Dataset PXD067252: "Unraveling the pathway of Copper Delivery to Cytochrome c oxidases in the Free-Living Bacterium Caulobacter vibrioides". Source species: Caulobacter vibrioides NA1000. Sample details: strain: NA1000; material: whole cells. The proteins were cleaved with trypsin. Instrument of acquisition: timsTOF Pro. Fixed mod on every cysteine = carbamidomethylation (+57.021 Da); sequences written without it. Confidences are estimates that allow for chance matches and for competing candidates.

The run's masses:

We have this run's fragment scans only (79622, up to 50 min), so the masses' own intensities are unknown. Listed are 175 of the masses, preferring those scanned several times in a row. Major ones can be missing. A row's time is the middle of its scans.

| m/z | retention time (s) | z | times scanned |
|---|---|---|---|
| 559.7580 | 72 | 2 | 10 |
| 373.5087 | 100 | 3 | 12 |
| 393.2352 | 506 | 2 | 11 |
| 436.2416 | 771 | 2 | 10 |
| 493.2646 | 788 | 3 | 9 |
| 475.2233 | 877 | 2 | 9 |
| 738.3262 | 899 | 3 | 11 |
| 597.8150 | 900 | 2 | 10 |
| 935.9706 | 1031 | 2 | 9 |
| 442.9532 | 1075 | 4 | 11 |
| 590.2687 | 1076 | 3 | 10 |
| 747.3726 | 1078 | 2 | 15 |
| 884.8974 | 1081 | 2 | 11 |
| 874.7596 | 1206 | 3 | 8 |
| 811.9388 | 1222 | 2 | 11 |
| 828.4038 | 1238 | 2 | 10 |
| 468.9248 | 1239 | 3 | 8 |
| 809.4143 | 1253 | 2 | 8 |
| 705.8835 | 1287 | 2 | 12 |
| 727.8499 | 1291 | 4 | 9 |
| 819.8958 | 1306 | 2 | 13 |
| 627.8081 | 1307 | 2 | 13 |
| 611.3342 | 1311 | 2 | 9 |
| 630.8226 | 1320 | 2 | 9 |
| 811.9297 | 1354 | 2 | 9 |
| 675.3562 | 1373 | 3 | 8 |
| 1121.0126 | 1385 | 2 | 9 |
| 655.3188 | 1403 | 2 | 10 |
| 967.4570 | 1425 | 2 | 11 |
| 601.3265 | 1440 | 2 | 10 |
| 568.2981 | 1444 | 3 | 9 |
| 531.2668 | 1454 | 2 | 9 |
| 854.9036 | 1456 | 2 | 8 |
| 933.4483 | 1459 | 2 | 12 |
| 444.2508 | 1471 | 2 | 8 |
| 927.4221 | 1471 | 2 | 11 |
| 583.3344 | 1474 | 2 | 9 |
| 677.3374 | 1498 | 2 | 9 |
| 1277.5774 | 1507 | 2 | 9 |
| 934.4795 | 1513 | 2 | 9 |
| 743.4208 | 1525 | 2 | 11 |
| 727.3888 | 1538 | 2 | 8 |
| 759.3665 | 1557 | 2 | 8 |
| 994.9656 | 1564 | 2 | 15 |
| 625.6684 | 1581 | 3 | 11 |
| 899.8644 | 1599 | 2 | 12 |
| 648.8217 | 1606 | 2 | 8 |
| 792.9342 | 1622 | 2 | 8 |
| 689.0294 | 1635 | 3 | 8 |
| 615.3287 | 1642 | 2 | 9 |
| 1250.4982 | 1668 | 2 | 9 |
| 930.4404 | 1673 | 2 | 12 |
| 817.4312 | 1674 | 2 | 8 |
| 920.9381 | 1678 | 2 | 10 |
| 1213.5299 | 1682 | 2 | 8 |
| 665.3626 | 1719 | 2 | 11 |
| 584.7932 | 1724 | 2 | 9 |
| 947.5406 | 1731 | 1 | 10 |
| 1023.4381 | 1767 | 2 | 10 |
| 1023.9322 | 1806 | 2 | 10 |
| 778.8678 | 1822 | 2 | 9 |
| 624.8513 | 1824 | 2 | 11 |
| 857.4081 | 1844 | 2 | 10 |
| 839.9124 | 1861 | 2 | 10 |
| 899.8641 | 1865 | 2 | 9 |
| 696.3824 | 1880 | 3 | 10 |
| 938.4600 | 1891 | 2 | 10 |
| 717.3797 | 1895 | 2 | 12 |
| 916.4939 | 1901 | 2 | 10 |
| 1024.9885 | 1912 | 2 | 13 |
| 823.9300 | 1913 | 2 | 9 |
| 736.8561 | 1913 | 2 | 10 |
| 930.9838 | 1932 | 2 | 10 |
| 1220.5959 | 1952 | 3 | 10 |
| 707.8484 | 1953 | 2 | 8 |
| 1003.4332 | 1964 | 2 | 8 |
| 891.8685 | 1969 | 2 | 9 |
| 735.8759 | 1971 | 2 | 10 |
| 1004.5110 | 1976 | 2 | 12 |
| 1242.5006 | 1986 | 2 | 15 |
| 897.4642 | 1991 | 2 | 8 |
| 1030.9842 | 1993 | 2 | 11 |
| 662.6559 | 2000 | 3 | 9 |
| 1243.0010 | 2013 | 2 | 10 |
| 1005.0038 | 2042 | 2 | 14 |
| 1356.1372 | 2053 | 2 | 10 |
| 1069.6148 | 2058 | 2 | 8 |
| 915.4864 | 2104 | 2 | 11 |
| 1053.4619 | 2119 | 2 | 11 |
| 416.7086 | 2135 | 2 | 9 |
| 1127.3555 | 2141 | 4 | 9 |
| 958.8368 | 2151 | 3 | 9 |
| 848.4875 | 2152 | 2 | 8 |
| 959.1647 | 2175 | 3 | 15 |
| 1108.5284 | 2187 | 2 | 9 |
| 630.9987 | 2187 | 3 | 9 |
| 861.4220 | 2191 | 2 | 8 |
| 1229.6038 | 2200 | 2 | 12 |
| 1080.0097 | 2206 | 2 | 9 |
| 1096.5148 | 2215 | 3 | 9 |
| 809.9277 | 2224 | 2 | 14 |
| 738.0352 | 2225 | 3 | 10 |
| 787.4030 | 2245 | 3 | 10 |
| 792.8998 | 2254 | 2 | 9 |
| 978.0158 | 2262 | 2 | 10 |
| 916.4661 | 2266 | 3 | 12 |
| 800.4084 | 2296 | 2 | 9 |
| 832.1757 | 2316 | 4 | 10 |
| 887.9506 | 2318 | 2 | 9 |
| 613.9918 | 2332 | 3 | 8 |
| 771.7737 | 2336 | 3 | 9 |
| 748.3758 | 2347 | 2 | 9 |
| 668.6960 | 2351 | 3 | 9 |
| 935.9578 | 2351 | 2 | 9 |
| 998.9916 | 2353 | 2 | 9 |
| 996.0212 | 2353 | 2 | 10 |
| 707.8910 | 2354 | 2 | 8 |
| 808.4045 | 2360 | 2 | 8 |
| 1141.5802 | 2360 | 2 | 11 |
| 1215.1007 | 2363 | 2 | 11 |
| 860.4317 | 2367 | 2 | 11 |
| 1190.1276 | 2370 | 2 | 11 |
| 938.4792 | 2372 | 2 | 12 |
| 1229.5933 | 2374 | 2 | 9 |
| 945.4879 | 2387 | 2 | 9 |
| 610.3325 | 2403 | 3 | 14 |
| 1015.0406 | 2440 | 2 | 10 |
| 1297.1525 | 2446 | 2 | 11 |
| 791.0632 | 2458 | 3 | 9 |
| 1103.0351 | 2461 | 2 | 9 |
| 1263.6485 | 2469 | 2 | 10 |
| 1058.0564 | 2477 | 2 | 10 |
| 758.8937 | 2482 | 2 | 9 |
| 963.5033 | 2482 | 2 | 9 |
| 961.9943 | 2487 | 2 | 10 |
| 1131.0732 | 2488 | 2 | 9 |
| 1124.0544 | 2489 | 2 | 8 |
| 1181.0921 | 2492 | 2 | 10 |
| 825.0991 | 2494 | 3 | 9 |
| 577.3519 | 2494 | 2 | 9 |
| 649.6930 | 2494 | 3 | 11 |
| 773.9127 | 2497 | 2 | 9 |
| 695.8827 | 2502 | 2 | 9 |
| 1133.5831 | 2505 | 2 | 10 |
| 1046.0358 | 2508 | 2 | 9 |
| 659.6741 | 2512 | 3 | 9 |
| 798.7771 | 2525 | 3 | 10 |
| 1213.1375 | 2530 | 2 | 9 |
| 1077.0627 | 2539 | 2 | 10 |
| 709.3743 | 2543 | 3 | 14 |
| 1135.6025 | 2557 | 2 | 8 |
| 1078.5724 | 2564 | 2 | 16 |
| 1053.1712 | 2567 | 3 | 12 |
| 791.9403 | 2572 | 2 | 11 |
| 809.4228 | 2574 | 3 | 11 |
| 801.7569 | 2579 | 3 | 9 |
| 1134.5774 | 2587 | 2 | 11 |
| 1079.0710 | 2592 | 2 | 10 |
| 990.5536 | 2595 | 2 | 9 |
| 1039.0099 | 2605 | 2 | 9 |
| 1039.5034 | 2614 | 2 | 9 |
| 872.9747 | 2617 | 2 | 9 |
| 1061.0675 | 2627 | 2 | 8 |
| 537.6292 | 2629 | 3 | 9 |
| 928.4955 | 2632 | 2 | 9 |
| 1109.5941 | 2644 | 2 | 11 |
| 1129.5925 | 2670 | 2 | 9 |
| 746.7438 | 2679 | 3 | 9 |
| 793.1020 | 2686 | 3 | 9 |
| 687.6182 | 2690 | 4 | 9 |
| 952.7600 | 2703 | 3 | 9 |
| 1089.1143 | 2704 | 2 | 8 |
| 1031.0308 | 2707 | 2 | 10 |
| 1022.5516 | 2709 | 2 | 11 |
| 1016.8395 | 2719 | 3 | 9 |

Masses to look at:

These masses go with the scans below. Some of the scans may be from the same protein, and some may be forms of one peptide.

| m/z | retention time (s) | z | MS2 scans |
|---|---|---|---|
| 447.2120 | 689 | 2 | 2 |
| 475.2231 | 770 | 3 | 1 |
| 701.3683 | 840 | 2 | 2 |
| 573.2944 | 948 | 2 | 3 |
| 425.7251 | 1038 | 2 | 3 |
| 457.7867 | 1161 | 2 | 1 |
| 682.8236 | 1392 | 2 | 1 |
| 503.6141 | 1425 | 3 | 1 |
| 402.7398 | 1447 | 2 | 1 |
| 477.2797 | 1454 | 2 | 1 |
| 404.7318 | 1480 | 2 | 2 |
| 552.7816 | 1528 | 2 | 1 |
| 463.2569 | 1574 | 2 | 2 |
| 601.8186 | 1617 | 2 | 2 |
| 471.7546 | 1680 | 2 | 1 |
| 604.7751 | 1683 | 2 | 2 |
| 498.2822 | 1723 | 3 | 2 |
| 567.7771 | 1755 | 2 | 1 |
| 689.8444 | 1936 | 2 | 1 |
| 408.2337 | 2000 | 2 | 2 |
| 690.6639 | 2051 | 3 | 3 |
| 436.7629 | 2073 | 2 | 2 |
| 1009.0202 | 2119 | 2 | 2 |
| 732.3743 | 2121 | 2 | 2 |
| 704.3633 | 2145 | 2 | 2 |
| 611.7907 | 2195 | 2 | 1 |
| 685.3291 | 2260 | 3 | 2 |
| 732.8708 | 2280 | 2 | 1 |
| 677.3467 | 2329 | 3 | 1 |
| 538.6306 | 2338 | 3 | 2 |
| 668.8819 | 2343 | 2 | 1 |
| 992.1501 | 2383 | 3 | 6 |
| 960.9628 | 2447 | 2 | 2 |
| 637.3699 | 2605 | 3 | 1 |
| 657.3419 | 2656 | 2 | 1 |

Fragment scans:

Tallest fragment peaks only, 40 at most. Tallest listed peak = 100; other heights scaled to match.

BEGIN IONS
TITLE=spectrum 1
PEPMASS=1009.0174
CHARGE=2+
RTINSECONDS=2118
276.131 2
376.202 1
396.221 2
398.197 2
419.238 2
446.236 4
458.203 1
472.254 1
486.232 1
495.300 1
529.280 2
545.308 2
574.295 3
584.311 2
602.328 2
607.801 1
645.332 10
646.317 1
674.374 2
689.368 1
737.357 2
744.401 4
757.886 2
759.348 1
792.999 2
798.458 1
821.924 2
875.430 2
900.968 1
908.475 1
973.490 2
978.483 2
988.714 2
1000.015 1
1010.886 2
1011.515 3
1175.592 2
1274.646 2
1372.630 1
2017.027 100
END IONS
Rank 1: AFGVQAAVVNSVHYQGVDR
Reliability: firm
Annotation:
276.13 → b3
446.24 → y4
486.23 → b5-17
574.30 → b6
645.33 → b7
737.36 → y6
744.40 → b8
757.89 → y14^2
821.92 → y15^2
973.49 → y8
1000.02 → prec-18^2
2017.03 → prec

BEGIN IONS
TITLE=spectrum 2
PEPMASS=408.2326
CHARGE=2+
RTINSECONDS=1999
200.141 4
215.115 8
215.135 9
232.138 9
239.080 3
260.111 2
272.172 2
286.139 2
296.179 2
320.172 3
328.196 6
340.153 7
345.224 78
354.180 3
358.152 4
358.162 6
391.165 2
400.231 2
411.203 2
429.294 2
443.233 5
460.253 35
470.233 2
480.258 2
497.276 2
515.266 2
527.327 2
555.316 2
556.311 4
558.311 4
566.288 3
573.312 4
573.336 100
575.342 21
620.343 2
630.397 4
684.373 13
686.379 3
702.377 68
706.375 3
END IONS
Rank 1: LELDLGR
Reliability: firm
Annotation:
215.12 → y2-17
215.14 → a2
232.14 → y2
286.14 → int. DLG
328.20 → y3-17
340.15 → int. ELD-18
345.22 → y3
358.16 → int. ELD
460.25 → y4
556.31 → y5-17
573.34 → y5
684.37 → y6-18
702.38 → y6

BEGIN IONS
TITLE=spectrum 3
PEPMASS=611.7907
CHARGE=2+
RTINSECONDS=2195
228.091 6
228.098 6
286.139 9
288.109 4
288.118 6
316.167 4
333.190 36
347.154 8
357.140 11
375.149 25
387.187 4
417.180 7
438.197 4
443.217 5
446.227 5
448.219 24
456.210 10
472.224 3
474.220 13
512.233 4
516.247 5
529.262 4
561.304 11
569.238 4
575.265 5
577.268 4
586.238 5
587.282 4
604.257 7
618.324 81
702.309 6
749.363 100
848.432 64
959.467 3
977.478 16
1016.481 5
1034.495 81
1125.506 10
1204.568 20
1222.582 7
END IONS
Rank 1: STGEVMGLDWK
Reliability: firm
Annotation:
228.10 → b3-18
286.14 → int. GEV
288.12 → int. TGE
316.17 → y2-17
333.19 → y2
347.15 → a4
357.14 → b4-18
375.15 → b4
387.19 → int. TGEV
417.18 → int. GEVM
446.23 → a5
448.22 → y3
456.21 → b5-18
474.22 → b5
561.30 → y4
618.32 → y5
749.36 → y6
848.43 → y7
959.47 → y8-18
977.48 → y8
1016.48 → y9-18
1034.50 → y9
1222.58 → prec

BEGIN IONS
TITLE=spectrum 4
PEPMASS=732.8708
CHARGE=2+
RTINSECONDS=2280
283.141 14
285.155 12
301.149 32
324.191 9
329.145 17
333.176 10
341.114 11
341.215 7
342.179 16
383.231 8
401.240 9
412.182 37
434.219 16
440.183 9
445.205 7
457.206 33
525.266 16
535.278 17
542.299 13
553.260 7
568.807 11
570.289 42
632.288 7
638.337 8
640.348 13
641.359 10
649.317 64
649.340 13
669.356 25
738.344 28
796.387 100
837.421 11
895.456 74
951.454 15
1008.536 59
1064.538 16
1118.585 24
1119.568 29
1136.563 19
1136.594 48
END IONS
Rank 1: N(deam)GGVQLVFNTTEGK
Reliability: good
Annotation:
285.16 → int. GVQ
301.15 → a4
329.15 → b4
333.18 → y3
342.18 → int. GGVQ
434.22 → y4
440.18 → b5-17
457.21 → b5
535.28 → y5
553.26 → b6-17
568.81 → y10^2
570.29 → b6
632.29 → y6-17
638.34 → y12-17^2
641.36 → a7
649.32 → y6
669.36 → b7
796.39 → y7
895.46 → y8
1008.54 → y9
1118.59 → y10-18
1119.57 → y10-17
1136.59 → y10

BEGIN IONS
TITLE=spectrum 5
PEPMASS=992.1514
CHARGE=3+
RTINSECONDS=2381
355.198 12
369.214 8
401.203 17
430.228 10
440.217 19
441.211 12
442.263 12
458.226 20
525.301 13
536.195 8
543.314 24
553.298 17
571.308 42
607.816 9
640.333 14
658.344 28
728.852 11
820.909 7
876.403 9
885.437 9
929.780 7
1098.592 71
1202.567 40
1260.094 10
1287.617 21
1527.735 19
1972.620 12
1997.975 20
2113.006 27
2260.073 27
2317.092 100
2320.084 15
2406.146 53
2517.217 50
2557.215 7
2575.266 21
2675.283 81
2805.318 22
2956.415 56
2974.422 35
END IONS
Rank 1: GLETGLSGFDEVEIAGADDPDNGKEAVIR
Reliability: good
Annotation:
401.20 → b4
430.23 → a5
440.22 → b5-18
458.23 → b5
543.31 → a6
553.30 → b6-18
571.31 → b6
640.33 → b7-18
658.34 → b7
728.85 → y14^2
820.91 → y16^2
885.44 → y17^2
1098.59 → y10
1202.57 → y23^2
1287.62 → y25^2
1527.74 → y15
1997.98 → y19
2113.01 → y20
2260.07 → y21
2317.09 → y22
2517.22 → y24
2557.22 → y25-17
2675.28 → y26
2974.42 → prec

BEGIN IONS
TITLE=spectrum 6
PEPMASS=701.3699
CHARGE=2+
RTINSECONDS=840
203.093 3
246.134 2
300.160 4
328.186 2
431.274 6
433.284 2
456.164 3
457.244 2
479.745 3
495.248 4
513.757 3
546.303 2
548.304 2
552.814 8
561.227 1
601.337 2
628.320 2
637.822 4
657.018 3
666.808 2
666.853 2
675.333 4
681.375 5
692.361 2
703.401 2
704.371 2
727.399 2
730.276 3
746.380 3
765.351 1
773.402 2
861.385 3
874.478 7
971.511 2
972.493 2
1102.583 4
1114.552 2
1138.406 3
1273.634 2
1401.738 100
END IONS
Rank 1: AEVIDKAEDRQK
Reliability: firm
Annotation:
300.16 → b3
328.19 → int. VID
431.27 → y3
495.25 → y8^2
546.30 → y4
601.34 → y10^2
628.32 → b11^2
675.33 → y5
692.36 → prec-18^2
727.40 → b7
746.38 → y6
874.48 → y7
972.49 → y8-17
1102.58 → y9
1401.74 → prec

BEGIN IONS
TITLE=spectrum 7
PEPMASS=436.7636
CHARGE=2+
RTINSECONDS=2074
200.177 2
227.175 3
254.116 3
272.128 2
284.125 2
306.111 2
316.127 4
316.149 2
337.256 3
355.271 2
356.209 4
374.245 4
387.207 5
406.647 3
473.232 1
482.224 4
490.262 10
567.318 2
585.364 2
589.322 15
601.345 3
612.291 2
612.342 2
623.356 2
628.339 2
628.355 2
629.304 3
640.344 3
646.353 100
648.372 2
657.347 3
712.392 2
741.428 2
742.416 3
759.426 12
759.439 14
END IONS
Rank 1: LLGVSLDR
Reliability: firm
Annotation:
227.18 → b2
316.15 → int. SLD
473.23 → y4-17
490.26 → y4
628.34 → y6-18
646.35 → y6
741.43 → y7-18
742.42 → y7-17
759.44 → y7

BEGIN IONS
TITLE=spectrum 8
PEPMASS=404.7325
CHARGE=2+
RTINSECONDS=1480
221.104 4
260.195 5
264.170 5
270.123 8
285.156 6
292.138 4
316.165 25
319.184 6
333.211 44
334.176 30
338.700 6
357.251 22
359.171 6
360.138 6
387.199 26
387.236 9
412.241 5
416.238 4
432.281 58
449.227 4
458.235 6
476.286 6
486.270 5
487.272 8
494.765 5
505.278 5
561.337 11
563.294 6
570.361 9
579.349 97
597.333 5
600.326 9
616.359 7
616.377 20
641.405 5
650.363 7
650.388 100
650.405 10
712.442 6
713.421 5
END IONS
Rank 1: GTAFVSVK
Reliability: firm
Annotation:
316.17 → int. FVS-18
333.21 → y3
334.18 → int. FVS
359.17 → b4-18
432.28 → y4
458.24 → b5-18
561.34 → y5-18
579.35 → y5
650.39 → y6

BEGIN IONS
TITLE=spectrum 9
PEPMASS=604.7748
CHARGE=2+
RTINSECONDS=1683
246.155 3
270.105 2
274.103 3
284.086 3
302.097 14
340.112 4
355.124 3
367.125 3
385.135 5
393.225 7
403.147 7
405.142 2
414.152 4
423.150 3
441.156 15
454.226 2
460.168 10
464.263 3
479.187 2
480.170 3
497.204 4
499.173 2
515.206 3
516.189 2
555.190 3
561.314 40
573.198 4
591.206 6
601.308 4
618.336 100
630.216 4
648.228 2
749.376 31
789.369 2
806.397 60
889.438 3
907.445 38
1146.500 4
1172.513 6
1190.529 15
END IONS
Rank 1: DGETGMGPAFAR
Reliability: firm
Annotation:
246.16 → y2
274.10 → a3
284.09 → b3-18
302.10 → b3
385.14 → b4-18
393.23 → y3
403.15 → b4
454.23 → y9^2
460.17 → b5
464.26 → y4
561.31 → y5
573.20 → b6-18
591.21 → b6
601.31 → y6-17
618.34 → y6
630.22 → b7-18
648.23 → b7
749.38 → y7
789.37 → y8-17
806.40 → y8
889.44 → y9-18
907.45 → y9

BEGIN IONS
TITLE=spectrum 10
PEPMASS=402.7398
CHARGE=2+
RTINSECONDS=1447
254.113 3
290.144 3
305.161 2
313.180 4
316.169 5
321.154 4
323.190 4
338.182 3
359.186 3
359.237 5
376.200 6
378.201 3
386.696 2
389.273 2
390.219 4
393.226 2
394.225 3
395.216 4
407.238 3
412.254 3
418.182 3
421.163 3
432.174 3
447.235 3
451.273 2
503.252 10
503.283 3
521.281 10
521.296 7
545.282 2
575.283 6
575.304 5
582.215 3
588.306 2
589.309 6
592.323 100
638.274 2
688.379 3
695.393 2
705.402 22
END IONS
Rank 1: VIAQAFR
Reliability: firm
Annotation:
305.16 → y2-17
376.20 → y3-17
393.23 → y3
394.23 → prec-17^2
412.25 → b4
521.28 → y4
592.32 → y5
688.38 → y6-17
705.40 → y6

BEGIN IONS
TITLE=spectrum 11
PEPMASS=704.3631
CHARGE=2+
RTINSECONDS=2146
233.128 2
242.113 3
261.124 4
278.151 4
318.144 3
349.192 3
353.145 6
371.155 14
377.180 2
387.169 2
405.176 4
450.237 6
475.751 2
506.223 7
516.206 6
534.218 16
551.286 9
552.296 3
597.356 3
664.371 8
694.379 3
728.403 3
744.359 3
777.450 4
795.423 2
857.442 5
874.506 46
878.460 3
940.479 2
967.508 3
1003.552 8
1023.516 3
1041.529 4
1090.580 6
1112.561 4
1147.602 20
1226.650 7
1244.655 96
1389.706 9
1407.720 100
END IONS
Rank 1: YPGSEPLLTTAMK
Reliability: firm
Annotation:
233.13 → a2
242.11 → int. PGS
261.12 → b2
278.15 → y2
318.14 → b3
349.19 → y3
371.16 → int. PGSE
377.18 → a4
387.17 → b4-18
405.18 → b4
450.24 → y4
506.22 → a5
516.21 → b5-18
534.22 → b5
551.29 → y5
597.36 → int. PLLTTA
664.37 → y6
744.36 → b7
777.45 → y7
857.44 → b8
874.51 → y8
940.48 → b9-18
1003.55 → y9
1041.53 → b10-18
1090.58 → y10
1112.56 → b11-18
1147.60 → y11
1226.65 → y12-18
1244.66 → y12
1407.72 → prec

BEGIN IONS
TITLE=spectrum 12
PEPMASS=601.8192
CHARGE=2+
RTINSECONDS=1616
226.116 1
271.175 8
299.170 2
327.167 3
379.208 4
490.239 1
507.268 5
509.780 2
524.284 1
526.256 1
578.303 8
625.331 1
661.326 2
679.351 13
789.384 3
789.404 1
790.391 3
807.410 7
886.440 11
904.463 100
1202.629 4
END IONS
Rank 1: AGGLPQTAQGFR
Reliability: firm
Annotation:
271.18 → a4
299.17 → b4
327.17 → int. PQT
379.21 → y3
490.24 → y4-17
507.27 → y4
524.28 → b6
578.30 → y5
625.33 → b7
679.35 → y6
789.40 → y7-18
790.39 → y7-17
807.41 → y7
904.46 → y8
1202.63 → prec

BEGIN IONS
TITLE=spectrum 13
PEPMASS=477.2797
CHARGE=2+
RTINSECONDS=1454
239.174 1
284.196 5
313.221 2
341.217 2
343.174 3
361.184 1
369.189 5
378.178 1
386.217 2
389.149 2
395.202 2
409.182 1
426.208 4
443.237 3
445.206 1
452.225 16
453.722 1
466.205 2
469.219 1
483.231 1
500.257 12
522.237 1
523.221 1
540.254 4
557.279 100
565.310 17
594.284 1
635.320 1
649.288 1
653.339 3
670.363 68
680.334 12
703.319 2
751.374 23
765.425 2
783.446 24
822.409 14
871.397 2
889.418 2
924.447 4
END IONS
Rank 1: AVILGGGPNR
Reliability: firm
Annotation:
284.20 → b3
341.22 → int. ILGG
369.19 → y3-17
386.22 → y3
426.21 → y4-17
443.24 → y4
483.23 → y5-17
500.26 → y5
540.25 → y6-17
557.28 → y6
653.34 → y7-17
670.36 → y7
783.45 → y8
Probably mixed in: MAADLGYGR, 2+, precursor 477.23. Ions: b4 389.15, y3 395.20, y4 452.23, y5 565.31, y6 680.33, y7 751.37, y8 822.41

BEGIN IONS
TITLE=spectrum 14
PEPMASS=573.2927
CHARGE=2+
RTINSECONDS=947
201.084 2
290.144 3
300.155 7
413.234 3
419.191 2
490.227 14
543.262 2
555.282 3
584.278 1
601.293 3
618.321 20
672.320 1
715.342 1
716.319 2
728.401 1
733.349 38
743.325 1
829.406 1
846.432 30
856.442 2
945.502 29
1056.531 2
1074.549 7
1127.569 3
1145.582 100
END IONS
Against scan 6, the neutral mass is about 256.15 Da lighter. The peaks in common include that scan's b3. Shifted by that mass: scan 6's y4 to 290.14 (y2 here), y6 to 490.23 (y4 here), y7 to 618.32 (y5 here), y9 to 846.43 (y7 here).
Rank 1: AEVIDKAEDR
Reliability: firm
Annotation:
201.08 → b2
290.14 → y2
300.16 → b3
419.19 → y3
490.23 → y4
601.29 → y5-17
618.32 → y5
715.34 → y6-18
716.32 → y6-17
733.35 → y6
829.41 → y7-17
846.43 → y7
856.44 → b8
945.50 → y8
1056.53 → y9-18
1074.55 → y9
1145.58 → prec

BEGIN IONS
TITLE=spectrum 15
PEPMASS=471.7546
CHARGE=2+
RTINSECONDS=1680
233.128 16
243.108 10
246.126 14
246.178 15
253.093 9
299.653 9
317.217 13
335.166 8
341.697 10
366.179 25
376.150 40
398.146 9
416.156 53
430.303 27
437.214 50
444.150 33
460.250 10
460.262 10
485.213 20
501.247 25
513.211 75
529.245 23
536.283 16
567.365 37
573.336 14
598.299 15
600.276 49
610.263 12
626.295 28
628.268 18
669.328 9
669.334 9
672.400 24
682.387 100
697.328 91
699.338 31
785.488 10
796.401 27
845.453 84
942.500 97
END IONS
Rank 1: PYDHIAVK
Reliability: firm
Annotation:
233.13 → a2
243.11 → b2-18
246.18 → y2
253.09 → int. DH
317.22 → y3
341.70 → y6^2
366.18 → int. DHI
376.15 → b3
416.16 → int. YDH
430.30 → y4
437.21 → int. DHIA
485.21 → a4
513.21 → b4
529.25 → int. YDHI
567.37 → y5
598.30 → a5
626.30 → b5
669.33 → a6
682.39 → y6
697.33 → b6
796.40 → b7
845.45 → y7
942.50 → prec

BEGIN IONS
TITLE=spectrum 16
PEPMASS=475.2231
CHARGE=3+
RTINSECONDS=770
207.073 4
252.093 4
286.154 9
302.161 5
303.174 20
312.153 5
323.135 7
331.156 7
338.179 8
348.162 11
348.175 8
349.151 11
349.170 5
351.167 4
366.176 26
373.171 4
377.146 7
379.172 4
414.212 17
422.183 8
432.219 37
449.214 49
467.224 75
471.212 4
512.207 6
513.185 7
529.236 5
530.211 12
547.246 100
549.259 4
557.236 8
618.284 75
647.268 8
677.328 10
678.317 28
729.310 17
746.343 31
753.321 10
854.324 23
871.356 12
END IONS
Rank 1: HEVTPNQADEQR
Reliability: firm
Annotation:
286.15 → y2-17
303.17 → y2
338.18 → a3
348.16 → b3-18
366.18 → b3
414.21 → y3-18
422.18 → y7-17^2
432.22 → y3
449.21 → b4-18
467.22 → b4
529.24 → y4-18
530.21 → y4-17
547.25 → y4
618.28 → y5
678.32 → b6
729.31 → y6-17
746.34 → y6

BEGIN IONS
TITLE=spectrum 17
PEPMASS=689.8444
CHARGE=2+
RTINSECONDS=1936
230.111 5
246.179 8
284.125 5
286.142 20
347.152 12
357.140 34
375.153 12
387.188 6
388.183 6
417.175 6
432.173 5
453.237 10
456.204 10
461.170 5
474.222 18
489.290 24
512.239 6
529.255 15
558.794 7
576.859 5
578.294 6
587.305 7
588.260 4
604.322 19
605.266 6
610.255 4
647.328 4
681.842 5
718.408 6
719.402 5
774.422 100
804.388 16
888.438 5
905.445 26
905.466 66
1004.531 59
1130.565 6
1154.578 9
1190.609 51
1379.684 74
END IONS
Against scan 3, the neutral mass is about 156.11 Da heavier. The peaks in common include scan 3's b4 and b5. Moved by the same mass: scan 3's y2 to 489.29 (y3 here), y3 to 604.32 (y4 here), y5 to 774.42 (y6 here), y6 to 905.47 (y7 here), y7 to 1004.53 (y8 here).
Rank 1: STGEVMGLDWKR
Reliability: firm
Annotation:
286.14 → int. GEV
357.14 → b4-18
375.15 → b4
387.19 → int. TGEV
453.24 → y7^2
456.20 → b5-18
474.22 → b5
489.29 → y3
587.31 → y4-17
604.32 → y4
605.27 → b6
774.42 → y6
888.44 → y7-17
905.47 → y7
1004.53 → y8
1190.61 → y10

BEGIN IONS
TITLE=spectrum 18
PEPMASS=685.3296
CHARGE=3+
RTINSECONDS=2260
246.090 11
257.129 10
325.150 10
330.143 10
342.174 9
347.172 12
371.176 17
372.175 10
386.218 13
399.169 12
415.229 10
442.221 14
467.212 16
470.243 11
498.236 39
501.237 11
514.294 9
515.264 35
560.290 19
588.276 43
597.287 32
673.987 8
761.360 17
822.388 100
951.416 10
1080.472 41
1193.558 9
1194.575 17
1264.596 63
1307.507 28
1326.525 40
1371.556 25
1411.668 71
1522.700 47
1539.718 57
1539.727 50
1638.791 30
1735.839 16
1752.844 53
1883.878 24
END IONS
Rank 1: GLMNVQFAIEEPHSDNPR
Reliability: firm
Annotation:
246.09 → int. MN
347.17 → int. QFA
372.18 → int. IEE
386.22 → y3
399.17 → b4-17
467.21 → y8-18^2
498.24 → b5-17
501.24 → y4
515.26 → b5
588.28 → y5
597.29 → y10^2
761.36 → y13-18^2
822.39 → y7
1080.47 → y9
1193.56 → y10
1264.60 → y11
1411.67 → y12
1522.70 → y13-17
1539.72 → y13
1638.79 → y14
1752.84 → y15
1883.88 → y16

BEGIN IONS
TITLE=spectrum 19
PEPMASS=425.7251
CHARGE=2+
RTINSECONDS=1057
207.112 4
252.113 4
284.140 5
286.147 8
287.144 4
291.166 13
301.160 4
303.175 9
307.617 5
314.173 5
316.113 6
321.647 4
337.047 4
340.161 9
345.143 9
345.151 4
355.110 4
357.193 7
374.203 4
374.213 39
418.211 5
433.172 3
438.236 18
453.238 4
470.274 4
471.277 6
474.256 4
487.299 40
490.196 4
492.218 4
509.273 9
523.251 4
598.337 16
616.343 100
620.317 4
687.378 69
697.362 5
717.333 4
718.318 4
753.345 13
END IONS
Rank 1: YAELAQR
Reliability: firm
Annotation:
207.11 → a2
286.15 → y2-17
303.18 → y2
314.17 → int. AEL
357.19 → y3-17
374.21 → y3
470.27 → y4-17
487.30 → y4
598.34 → y5-18
616.34 → y5
687.38 → y6

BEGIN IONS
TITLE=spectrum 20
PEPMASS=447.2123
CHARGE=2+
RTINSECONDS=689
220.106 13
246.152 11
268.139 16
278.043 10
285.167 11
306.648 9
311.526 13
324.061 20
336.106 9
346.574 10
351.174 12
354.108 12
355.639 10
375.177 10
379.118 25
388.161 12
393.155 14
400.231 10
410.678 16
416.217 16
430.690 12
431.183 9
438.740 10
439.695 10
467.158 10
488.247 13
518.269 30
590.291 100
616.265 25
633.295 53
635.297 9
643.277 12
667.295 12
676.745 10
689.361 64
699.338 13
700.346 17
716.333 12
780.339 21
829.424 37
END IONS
Rank 1: LM(ox)DSANAR
Reliability: firm
Annotation:
246.15 → y2
518.27 → y5
616.27 → y6-17
633.30 → y6
716.33 → y7-64
780.34 → y7

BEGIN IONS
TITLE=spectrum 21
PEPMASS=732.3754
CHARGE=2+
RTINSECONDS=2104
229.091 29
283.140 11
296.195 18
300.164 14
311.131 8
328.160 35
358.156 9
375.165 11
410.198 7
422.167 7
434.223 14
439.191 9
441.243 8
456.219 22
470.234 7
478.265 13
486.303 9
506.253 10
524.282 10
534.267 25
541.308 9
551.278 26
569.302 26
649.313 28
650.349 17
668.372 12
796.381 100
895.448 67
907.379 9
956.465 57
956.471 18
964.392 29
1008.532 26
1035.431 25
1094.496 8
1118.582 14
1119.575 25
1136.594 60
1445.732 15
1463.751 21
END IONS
Compared with scan 4, the neutral mass is about 0.99 Da lighter. Recurring here: scan 4's y4, y6, y7, y8, y9 and y10. Moved by the same mass: that scan's b4 to 328.16, b5 to 456.22, b6 to 569.30, b7 to 668.37.
Rank 1: NGGVQLVFNTTEGK
Reliability: firm
Annotation:
229.09 → b3
300.16 → a4
311.13 → b4-17
328.16 → b4
434.22 → y4
439.19 → b5-17
456.22 → b5
541.31 → a6
569.30 → b6
649.31 → y6
668.37 → b7
796.38 → y7
895.45 → y8
1008.53 → y9
1118.58 → y10-18
1136.59 → y10
1463.75 → prec

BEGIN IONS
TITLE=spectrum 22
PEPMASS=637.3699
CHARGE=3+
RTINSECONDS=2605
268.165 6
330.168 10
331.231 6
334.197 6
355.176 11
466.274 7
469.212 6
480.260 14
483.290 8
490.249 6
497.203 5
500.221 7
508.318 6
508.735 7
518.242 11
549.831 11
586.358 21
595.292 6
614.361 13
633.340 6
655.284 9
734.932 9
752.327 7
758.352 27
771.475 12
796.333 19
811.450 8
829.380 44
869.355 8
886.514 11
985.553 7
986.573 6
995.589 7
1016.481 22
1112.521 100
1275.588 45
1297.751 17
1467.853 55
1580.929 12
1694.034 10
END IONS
Rank 1: TDLLGLAQLVDGKPSAAIK
Reliability: firm
Annotation:
330.17 → b3
331.23 → y3
549.83 → y11^2
586.36 → y6
771.48 → y8
886.51 → y9
985.55 → y10
1297.75 → y13
1467.85 → y15
1580.93 → y16
1694.03 → y17
Probably mixed in: YPWAYDFWK, 2+, precursor 638.29. Ions: y3 480.26, b4 518.24, y4 595.29, y5 758.35, b6 796.33, y8 1112.52

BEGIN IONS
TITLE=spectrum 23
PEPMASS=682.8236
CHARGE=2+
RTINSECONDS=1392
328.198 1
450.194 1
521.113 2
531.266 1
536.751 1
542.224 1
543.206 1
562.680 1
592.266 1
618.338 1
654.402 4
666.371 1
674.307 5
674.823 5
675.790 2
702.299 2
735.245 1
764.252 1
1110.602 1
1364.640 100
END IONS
Rank 1: RDGETGMGPAFAR
Reliability: tentative
Annotation:
542.22 → b5-17
618.34 → y6
674.31 → prec-17^2
1364.64 → prec

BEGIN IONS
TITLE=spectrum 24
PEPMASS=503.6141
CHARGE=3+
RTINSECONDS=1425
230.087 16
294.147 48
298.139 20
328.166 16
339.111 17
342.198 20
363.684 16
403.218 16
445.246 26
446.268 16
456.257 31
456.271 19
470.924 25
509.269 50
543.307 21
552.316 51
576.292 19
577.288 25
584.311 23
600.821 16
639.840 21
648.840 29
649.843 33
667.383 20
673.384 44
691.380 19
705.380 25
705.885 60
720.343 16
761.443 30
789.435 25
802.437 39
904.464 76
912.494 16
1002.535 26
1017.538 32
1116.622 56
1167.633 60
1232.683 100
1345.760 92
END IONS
Rank 1: VLEGRPHIVDVM(ox)K
Reliability: firm
Annotation:
294.15 → y2
342.20 → b3
456.26 → int. LEGR
552.32 → y10-64^2
584.31 → y10^2
639.84 → y11-18^2
648.84 → y11^2
673.38 → y12-64^2
705.38 → y12^2
761.44 → a7
789.44 → b7
1116.62 → b10
1167.63 → y10
1345.76 → y12-64

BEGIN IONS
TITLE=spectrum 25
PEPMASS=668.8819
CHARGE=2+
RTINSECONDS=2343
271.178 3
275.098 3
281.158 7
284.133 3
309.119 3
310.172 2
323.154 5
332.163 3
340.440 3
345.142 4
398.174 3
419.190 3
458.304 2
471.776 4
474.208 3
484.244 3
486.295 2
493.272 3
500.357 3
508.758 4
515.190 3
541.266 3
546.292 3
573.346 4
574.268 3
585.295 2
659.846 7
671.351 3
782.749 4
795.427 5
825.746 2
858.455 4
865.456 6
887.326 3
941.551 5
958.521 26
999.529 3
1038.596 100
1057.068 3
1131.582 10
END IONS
Rank 1: NALPPASLDVLAR
Reliability: good
Annotation:
271.18 → a3
281.16 → b3-18
458.30 → y4
484.24 → int. PASLD
493.27 → b5
573.35 → y5
941.55 → y9
1038.60 → y10

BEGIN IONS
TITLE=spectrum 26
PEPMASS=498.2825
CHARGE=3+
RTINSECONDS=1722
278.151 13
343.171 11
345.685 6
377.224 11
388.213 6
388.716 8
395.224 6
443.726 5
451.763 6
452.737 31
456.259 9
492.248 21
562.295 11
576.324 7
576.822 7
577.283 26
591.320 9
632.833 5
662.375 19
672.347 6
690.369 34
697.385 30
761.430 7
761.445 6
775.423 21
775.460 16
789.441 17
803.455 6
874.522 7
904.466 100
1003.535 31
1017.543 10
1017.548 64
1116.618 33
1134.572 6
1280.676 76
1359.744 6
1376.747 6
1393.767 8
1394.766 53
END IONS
Compared with scan 24, this peptide measures about 15.99 Da lighter. Shared peaks include scan 24's b7 and b10. Moved by the same mass, divided by the ion's charge: that scan's y2 to 278.15, y10^2 to 576.32, y12^2 to 697.39.
Rank 1: VLEGRPHIVDVMK
Reliability: firm
Annotation:
278.15 → y2
343.17 → int. EGR
377.22 → y3
395.22 → b7^2
451.76 → b8^2
456.26 → int. LEGR
492.25 → y4
576.32 → y10^2
576.82 → y10^2 iso1
591.32 → y5
697.39 → y12^2
761.45 → a7
789.44 → b7
1116.62 → b10
1280.68 → y11
1376.75 → y12-17
1393.77 → y12

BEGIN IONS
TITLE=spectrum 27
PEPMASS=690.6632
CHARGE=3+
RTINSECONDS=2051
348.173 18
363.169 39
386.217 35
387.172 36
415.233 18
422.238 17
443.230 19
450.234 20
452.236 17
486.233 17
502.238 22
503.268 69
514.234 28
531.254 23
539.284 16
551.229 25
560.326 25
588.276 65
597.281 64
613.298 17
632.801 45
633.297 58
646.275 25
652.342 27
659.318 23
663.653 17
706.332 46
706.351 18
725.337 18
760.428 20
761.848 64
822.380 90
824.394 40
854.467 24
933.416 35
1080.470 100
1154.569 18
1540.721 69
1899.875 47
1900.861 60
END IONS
Relative to scan 18, the neutral mass is about 16.00 Da heavier. Recurring here: that scan's y3, y5, y7, y9 and y10^2. Moved by the same mass: that scan's b5 to 531.25, y16 to 1899.88.
Rank 1: GLM(ox)NVQFAIEEPHSDNPR
Reliability: firm
Annotation:
363.17 → y6^2
386.22 → y3
503.27 → a5
514.23 → b5-17
531.25 → b5
588.28 → y5
597.28 → y10^2
632.80 → y11^2
633.30 → y11^2 iso1
659.32 → b6
706.33 → y12^2
725.34 → y6
761.85 → y13-17^2
822.38 → y7
933.42 → y8-18
1080.47 → y9
1899.88 → y16

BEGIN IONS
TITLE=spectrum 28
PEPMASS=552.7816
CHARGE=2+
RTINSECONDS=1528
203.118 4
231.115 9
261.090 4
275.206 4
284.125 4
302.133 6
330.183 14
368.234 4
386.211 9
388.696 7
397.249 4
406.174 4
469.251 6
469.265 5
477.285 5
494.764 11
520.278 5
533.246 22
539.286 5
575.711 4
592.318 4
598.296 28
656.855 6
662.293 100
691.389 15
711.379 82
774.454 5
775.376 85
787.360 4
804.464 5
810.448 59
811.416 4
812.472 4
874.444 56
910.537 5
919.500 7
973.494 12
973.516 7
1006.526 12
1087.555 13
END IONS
Rank 1: MVVIEM(ox)NPR
Reliability: firm
Annotation:
203.12 → a2
231.12 → b2
330.18 → b3
386.21 → y3
469.25 → y4-64
533.25 → y4
598.30 → y5-64
662.29 → y5
711.38 → y6-64
775.38 → y6
810.45 → y7-64
874.44 → y7
973.52 → y8

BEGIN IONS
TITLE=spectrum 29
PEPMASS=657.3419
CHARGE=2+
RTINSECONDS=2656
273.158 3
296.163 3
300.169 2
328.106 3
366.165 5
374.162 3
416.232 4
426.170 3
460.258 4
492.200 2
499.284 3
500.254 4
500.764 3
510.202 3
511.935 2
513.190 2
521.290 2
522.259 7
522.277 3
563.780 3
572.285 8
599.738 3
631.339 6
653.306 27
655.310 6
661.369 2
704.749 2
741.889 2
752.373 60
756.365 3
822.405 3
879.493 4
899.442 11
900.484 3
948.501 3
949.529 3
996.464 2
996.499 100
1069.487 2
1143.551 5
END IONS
Rank 1: IGFPFVMRPSY
Reliability: firm
Annotation:
300.17 → b3-18
366.17 → y3
572.29 → y9^2
631.34 → int. PFVMR
653.31 → y5
661.37 → b6
752.37 → y6
899.44 → y7
948.50 → b8
996.50 → y8

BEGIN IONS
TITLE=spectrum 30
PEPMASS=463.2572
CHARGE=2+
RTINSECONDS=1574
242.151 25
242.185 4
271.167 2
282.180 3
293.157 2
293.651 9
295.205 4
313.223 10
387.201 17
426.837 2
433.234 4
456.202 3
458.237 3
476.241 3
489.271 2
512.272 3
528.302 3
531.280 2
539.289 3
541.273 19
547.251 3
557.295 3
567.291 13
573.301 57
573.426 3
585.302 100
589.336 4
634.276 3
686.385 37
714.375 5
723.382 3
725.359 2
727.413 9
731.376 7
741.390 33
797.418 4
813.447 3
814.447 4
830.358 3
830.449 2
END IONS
Rank 1: ALGVPTPDR
Reliability: good
Annotation:
242.15 → b3
293.16 → y5^2
387.20 → y3
567.29 → y5-18
585.30 → y5
723.38 → y7-18
741.39 → y7

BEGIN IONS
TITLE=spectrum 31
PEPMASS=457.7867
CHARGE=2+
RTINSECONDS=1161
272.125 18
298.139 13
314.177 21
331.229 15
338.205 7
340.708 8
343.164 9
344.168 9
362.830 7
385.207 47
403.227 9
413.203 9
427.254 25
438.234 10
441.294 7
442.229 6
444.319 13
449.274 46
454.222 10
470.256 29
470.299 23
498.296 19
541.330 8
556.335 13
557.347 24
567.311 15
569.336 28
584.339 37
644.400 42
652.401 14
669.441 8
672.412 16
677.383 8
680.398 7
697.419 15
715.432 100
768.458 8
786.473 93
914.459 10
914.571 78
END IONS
Rank 1: KAAAELLAK
Reliability: firm
Annotation:
272.13 → int. AAE
331.23 → y3
340.71 → b7-17^2
385.21 → int. AAEL
427.25 → int. AELL
444.32 → y4
449.27 → prec-17^2
454.22 → b5-17
556.34 → y5-17
567.31 → b6-17
584.34 → b6
644.40 → y6
680.40 → b7-17
697.42 → b7
715.43 → y7
768.46 → b8
786.47 → y8

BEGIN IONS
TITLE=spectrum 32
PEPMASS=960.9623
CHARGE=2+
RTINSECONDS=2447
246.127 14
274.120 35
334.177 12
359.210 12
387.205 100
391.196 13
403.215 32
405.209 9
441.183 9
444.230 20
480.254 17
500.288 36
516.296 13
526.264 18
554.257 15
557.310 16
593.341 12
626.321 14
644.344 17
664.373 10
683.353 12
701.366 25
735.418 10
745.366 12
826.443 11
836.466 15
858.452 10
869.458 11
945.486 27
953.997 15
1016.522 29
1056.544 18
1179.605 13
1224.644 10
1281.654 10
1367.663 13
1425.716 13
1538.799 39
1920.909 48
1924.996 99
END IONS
Rank 1: GYLGYTSYASLNDLPMR
Reliability: firm
Annotation:
334.18 → b3
391.20 → b4
403.22 → y3
516.30 → y4
526.26 → a5
554.26 → b5
745.37 → y6
858.45 → y7
945.49 → y8
1016.52 → y9
1179.61 → y10
1367.66 → y12
1920.91 → prec

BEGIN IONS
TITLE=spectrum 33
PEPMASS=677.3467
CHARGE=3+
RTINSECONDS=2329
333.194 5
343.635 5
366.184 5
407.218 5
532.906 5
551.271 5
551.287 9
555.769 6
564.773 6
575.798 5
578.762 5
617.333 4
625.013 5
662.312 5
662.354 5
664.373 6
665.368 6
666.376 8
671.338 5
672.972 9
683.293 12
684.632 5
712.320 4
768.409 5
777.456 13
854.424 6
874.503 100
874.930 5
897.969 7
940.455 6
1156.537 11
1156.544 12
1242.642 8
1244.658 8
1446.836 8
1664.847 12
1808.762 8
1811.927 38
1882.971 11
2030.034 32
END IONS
Relative to scan 11, this peptide measures about 622.31 Da heavier. Recurring here: scan 11's y5, y6, y7, y8 and y12. Shifted by that mass: that scan's b3 to 940.46 (b8 here), b5 to 1156.54 (b10 here).
Rank 1: FAFEKYPGSEPLLTTAMK
Reliability: firm
Annotation:
366.18 → b3
551.29 → y5
578.76 → b10^2
664.37 → y6
671.34 → prec-18^3
768.41 → y14^2
777.46 → y7
874.50 → y8
897.97 → y16-17^2
940.46 → b8
1156.54 → b10
1244.66 → y12
1664.85 → y15
1811.93 → y16
1882.97 → y17
2030.03 → prec

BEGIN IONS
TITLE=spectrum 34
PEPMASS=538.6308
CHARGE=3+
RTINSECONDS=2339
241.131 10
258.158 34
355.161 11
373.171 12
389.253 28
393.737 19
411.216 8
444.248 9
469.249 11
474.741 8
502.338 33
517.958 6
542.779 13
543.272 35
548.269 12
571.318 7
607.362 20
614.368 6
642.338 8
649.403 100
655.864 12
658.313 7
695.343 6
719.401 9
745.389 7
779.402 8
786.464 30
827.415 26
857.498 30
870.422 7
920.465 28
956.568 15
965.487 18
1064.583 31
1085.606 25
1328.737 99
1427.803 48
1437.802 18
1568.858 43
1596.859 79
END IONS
Rank 1: WVDKEVAHFLTLR
Reliability: firm
Annotation:
258.16 → a2
355.16 → int. DKE-18
373.17 → int. DKE
389.25 → y3
393.74 → y6^2
474.74 → b8-17^2
502.34 → y4
548.27 → b9-17^2
607.36 → y10^2
649.40 → y5
655.86 → y11-18^2
658.31 → b5
786.46 → y6
857.50 → y7
956.57 → y8
965.49 → b8
1085.61 → y9
1328.74 → y11
1427.80 → y12

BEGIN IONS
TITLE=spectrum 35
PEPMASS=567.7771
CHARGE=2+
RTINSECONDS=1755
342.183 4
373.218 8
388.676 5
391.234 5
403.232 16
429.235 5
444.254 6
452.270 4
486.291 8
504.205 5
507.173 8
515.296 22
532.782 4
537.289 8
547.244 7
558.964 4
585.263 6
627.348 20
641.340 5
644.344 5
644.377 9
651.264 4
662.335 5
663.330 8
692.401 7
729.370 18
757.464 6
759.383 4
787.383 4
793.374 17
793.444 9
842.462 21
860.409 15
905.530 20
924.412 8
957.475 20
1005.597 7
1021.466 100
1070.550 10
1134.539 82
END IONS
Rank 1: LPMMM(ox)AAPTR
Reliability: good
Annotation:
342.18 → b3
373.22 → y3
388.68 → y7-17^2
444.25 → y4
515.30 → y5
662.34 → y6
729.37 → y7-64
793.37 → y7
860.41 → y8-64
924.41 → y8
1021.47 → y9

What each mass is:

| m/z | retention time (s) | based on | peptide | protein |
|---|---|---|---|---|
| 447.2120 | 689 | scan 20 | LM(ox)DSANAR | Tetratricopeptide repeat family protein (A0A0H3C7F9) |
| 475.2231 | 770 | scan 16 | HEVTPNQADEQR | 2OG-Fe(II) oxygenase-related protein (A0A0H3CBX2) |
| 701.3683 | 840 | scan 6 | AEVIDKAEDRQK | carB |
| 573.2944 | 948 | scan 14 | AEVIDKAEDR | carB |
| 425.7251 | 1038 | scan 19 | YAELAQR | Tetratricopeptide repeat family protein (A0A0H3C7F9) |
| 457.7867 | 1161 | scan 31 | KAAAELLAK | Tetratricopeptide repeat family protein (A0A0H3C7F9) |
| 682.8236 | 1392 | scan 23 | RDGETGMGPAFAR (uncertain) | carB, if the peptide is right |
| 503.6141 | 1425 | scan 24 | VLEGRPHIVDVM(ox)K | carB |
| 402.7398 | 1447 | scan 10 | VIAQAFR | carB |
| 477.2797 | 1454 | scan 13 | AVILGGGPNR | carB |
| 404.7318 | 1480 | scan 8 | GTAFVSVK | carB |
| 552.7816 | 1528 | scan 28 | MVVIEM(ox)NPR | carB |
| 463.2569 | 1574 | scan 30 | ALGVPTPDR | carB |
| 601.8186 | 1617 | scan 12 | AGGLPQTAQGFR | carB |
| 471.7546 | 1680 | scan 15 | PYDHIAVK | carB |
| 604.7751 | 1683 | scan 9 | DGETGMGPAFAR | carB |
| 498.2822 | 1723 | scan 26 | VLEGRPHIVDVMK | carB |
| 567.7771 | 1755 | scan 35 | LPMMM(ox)AAPTR | 2OG-Fe(II) oxygenase-related protein (A0A0H3CBX2) |
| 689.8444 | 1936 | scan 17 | STGEVMGLDWKR | carB |
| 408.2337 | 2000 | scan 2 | LELDLGR | Tetratricopeptide repeat family protein (A0A0H3C7F9) |
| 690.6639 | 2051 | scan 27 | GLM(ox)NVQFAIEEPHSDNPR | carB |
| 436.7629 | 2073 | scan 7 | LLGVSLDR | Tetratricopeptide repeat family protein (A0A0H3C7F9) |
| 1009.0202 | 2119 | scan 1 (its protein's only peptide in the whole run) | AFGVQAAVVNSVHYQGVDR | Glutamine amidotransferase, class I (A0A0H3CCN4) (rests on one peptide) |
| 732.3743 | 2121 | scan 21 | NGGVQLVFNTTEGK | carB |
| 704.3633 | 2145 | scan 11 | YPGSEPLLTTAMK | carB |
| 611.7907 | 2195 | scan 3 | STGEVMGLDWK | carB |
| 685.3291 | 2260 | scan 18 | GLMNVQFAIEEPHSDNPR | carB |
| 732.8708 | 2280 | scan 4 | N(deam)GGVQLVFNTTEGK | carB |
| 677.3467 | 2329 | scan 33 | FAFEKYPGSEPLLTTAMK | carB |
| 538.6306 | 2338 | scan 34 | WVDKEVAHFLTLR | Tetratricopeptide repeat family protein (A0A0H3C7F9) |
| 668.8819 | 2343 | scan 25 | NALPPASLDVLAR | Tetratricopeptide repeat family protein (A0A0H3C7F9) |
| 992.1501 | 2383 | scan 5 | GLETGLSGFDEVEIAGADDPDNGKEAVIR | carB |
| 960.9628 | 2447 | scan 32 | GYLGYTSYASLNDLPMR | 2OG-Fe(II) oxygenase-related protein (A0A0H3CBX2) |
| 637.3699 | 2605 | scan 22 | TDLLGLAQLVDGKPSAAIK | Tetratricopeptide repeat family protein (A0A0H3C7F9) |
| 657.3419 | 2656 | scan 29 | IGFPFVMRPSY | carB |

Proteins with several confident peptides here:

- Scans 2, 7, 19, 20, 22, 25, 31 and 34: 8 peptides of Tetratricopeptide repeat family protein (CCNA_01479, A0A0H3C7F9). These scans cover residues 92-104, 164-171, 345-351, 411-418, 439-447, 472-478, 603-621 and 628-640 of its 687 residues.
- Scans 3, 4, 5, 6, 8, 9, 10, 11, 12, 13, 14, 15, 17, 18, 21, 24, 26, 27, 28, 29, 30 and 33: 19 peptides of Carbamoyl phosphate synthase large chain (carB, Q9A4D6). These scans cover residues 120-131, 295-303, 362-379, 401-438, 441-447, 481-492, 570-579, 720-730, 836-853, 900-907, 929-952, 969-976 and 1020-1046 of its 1099 residues. Scan 23 may belong here too.
- Scans 16, 32 and 35: 3 peptides of 2OG-Fe(II) oxygenase-related protein (CCNA_02972, A0A0H3CBX2). These scans cover residues 51-67, 146-155 and 185-196 of its 206 residues.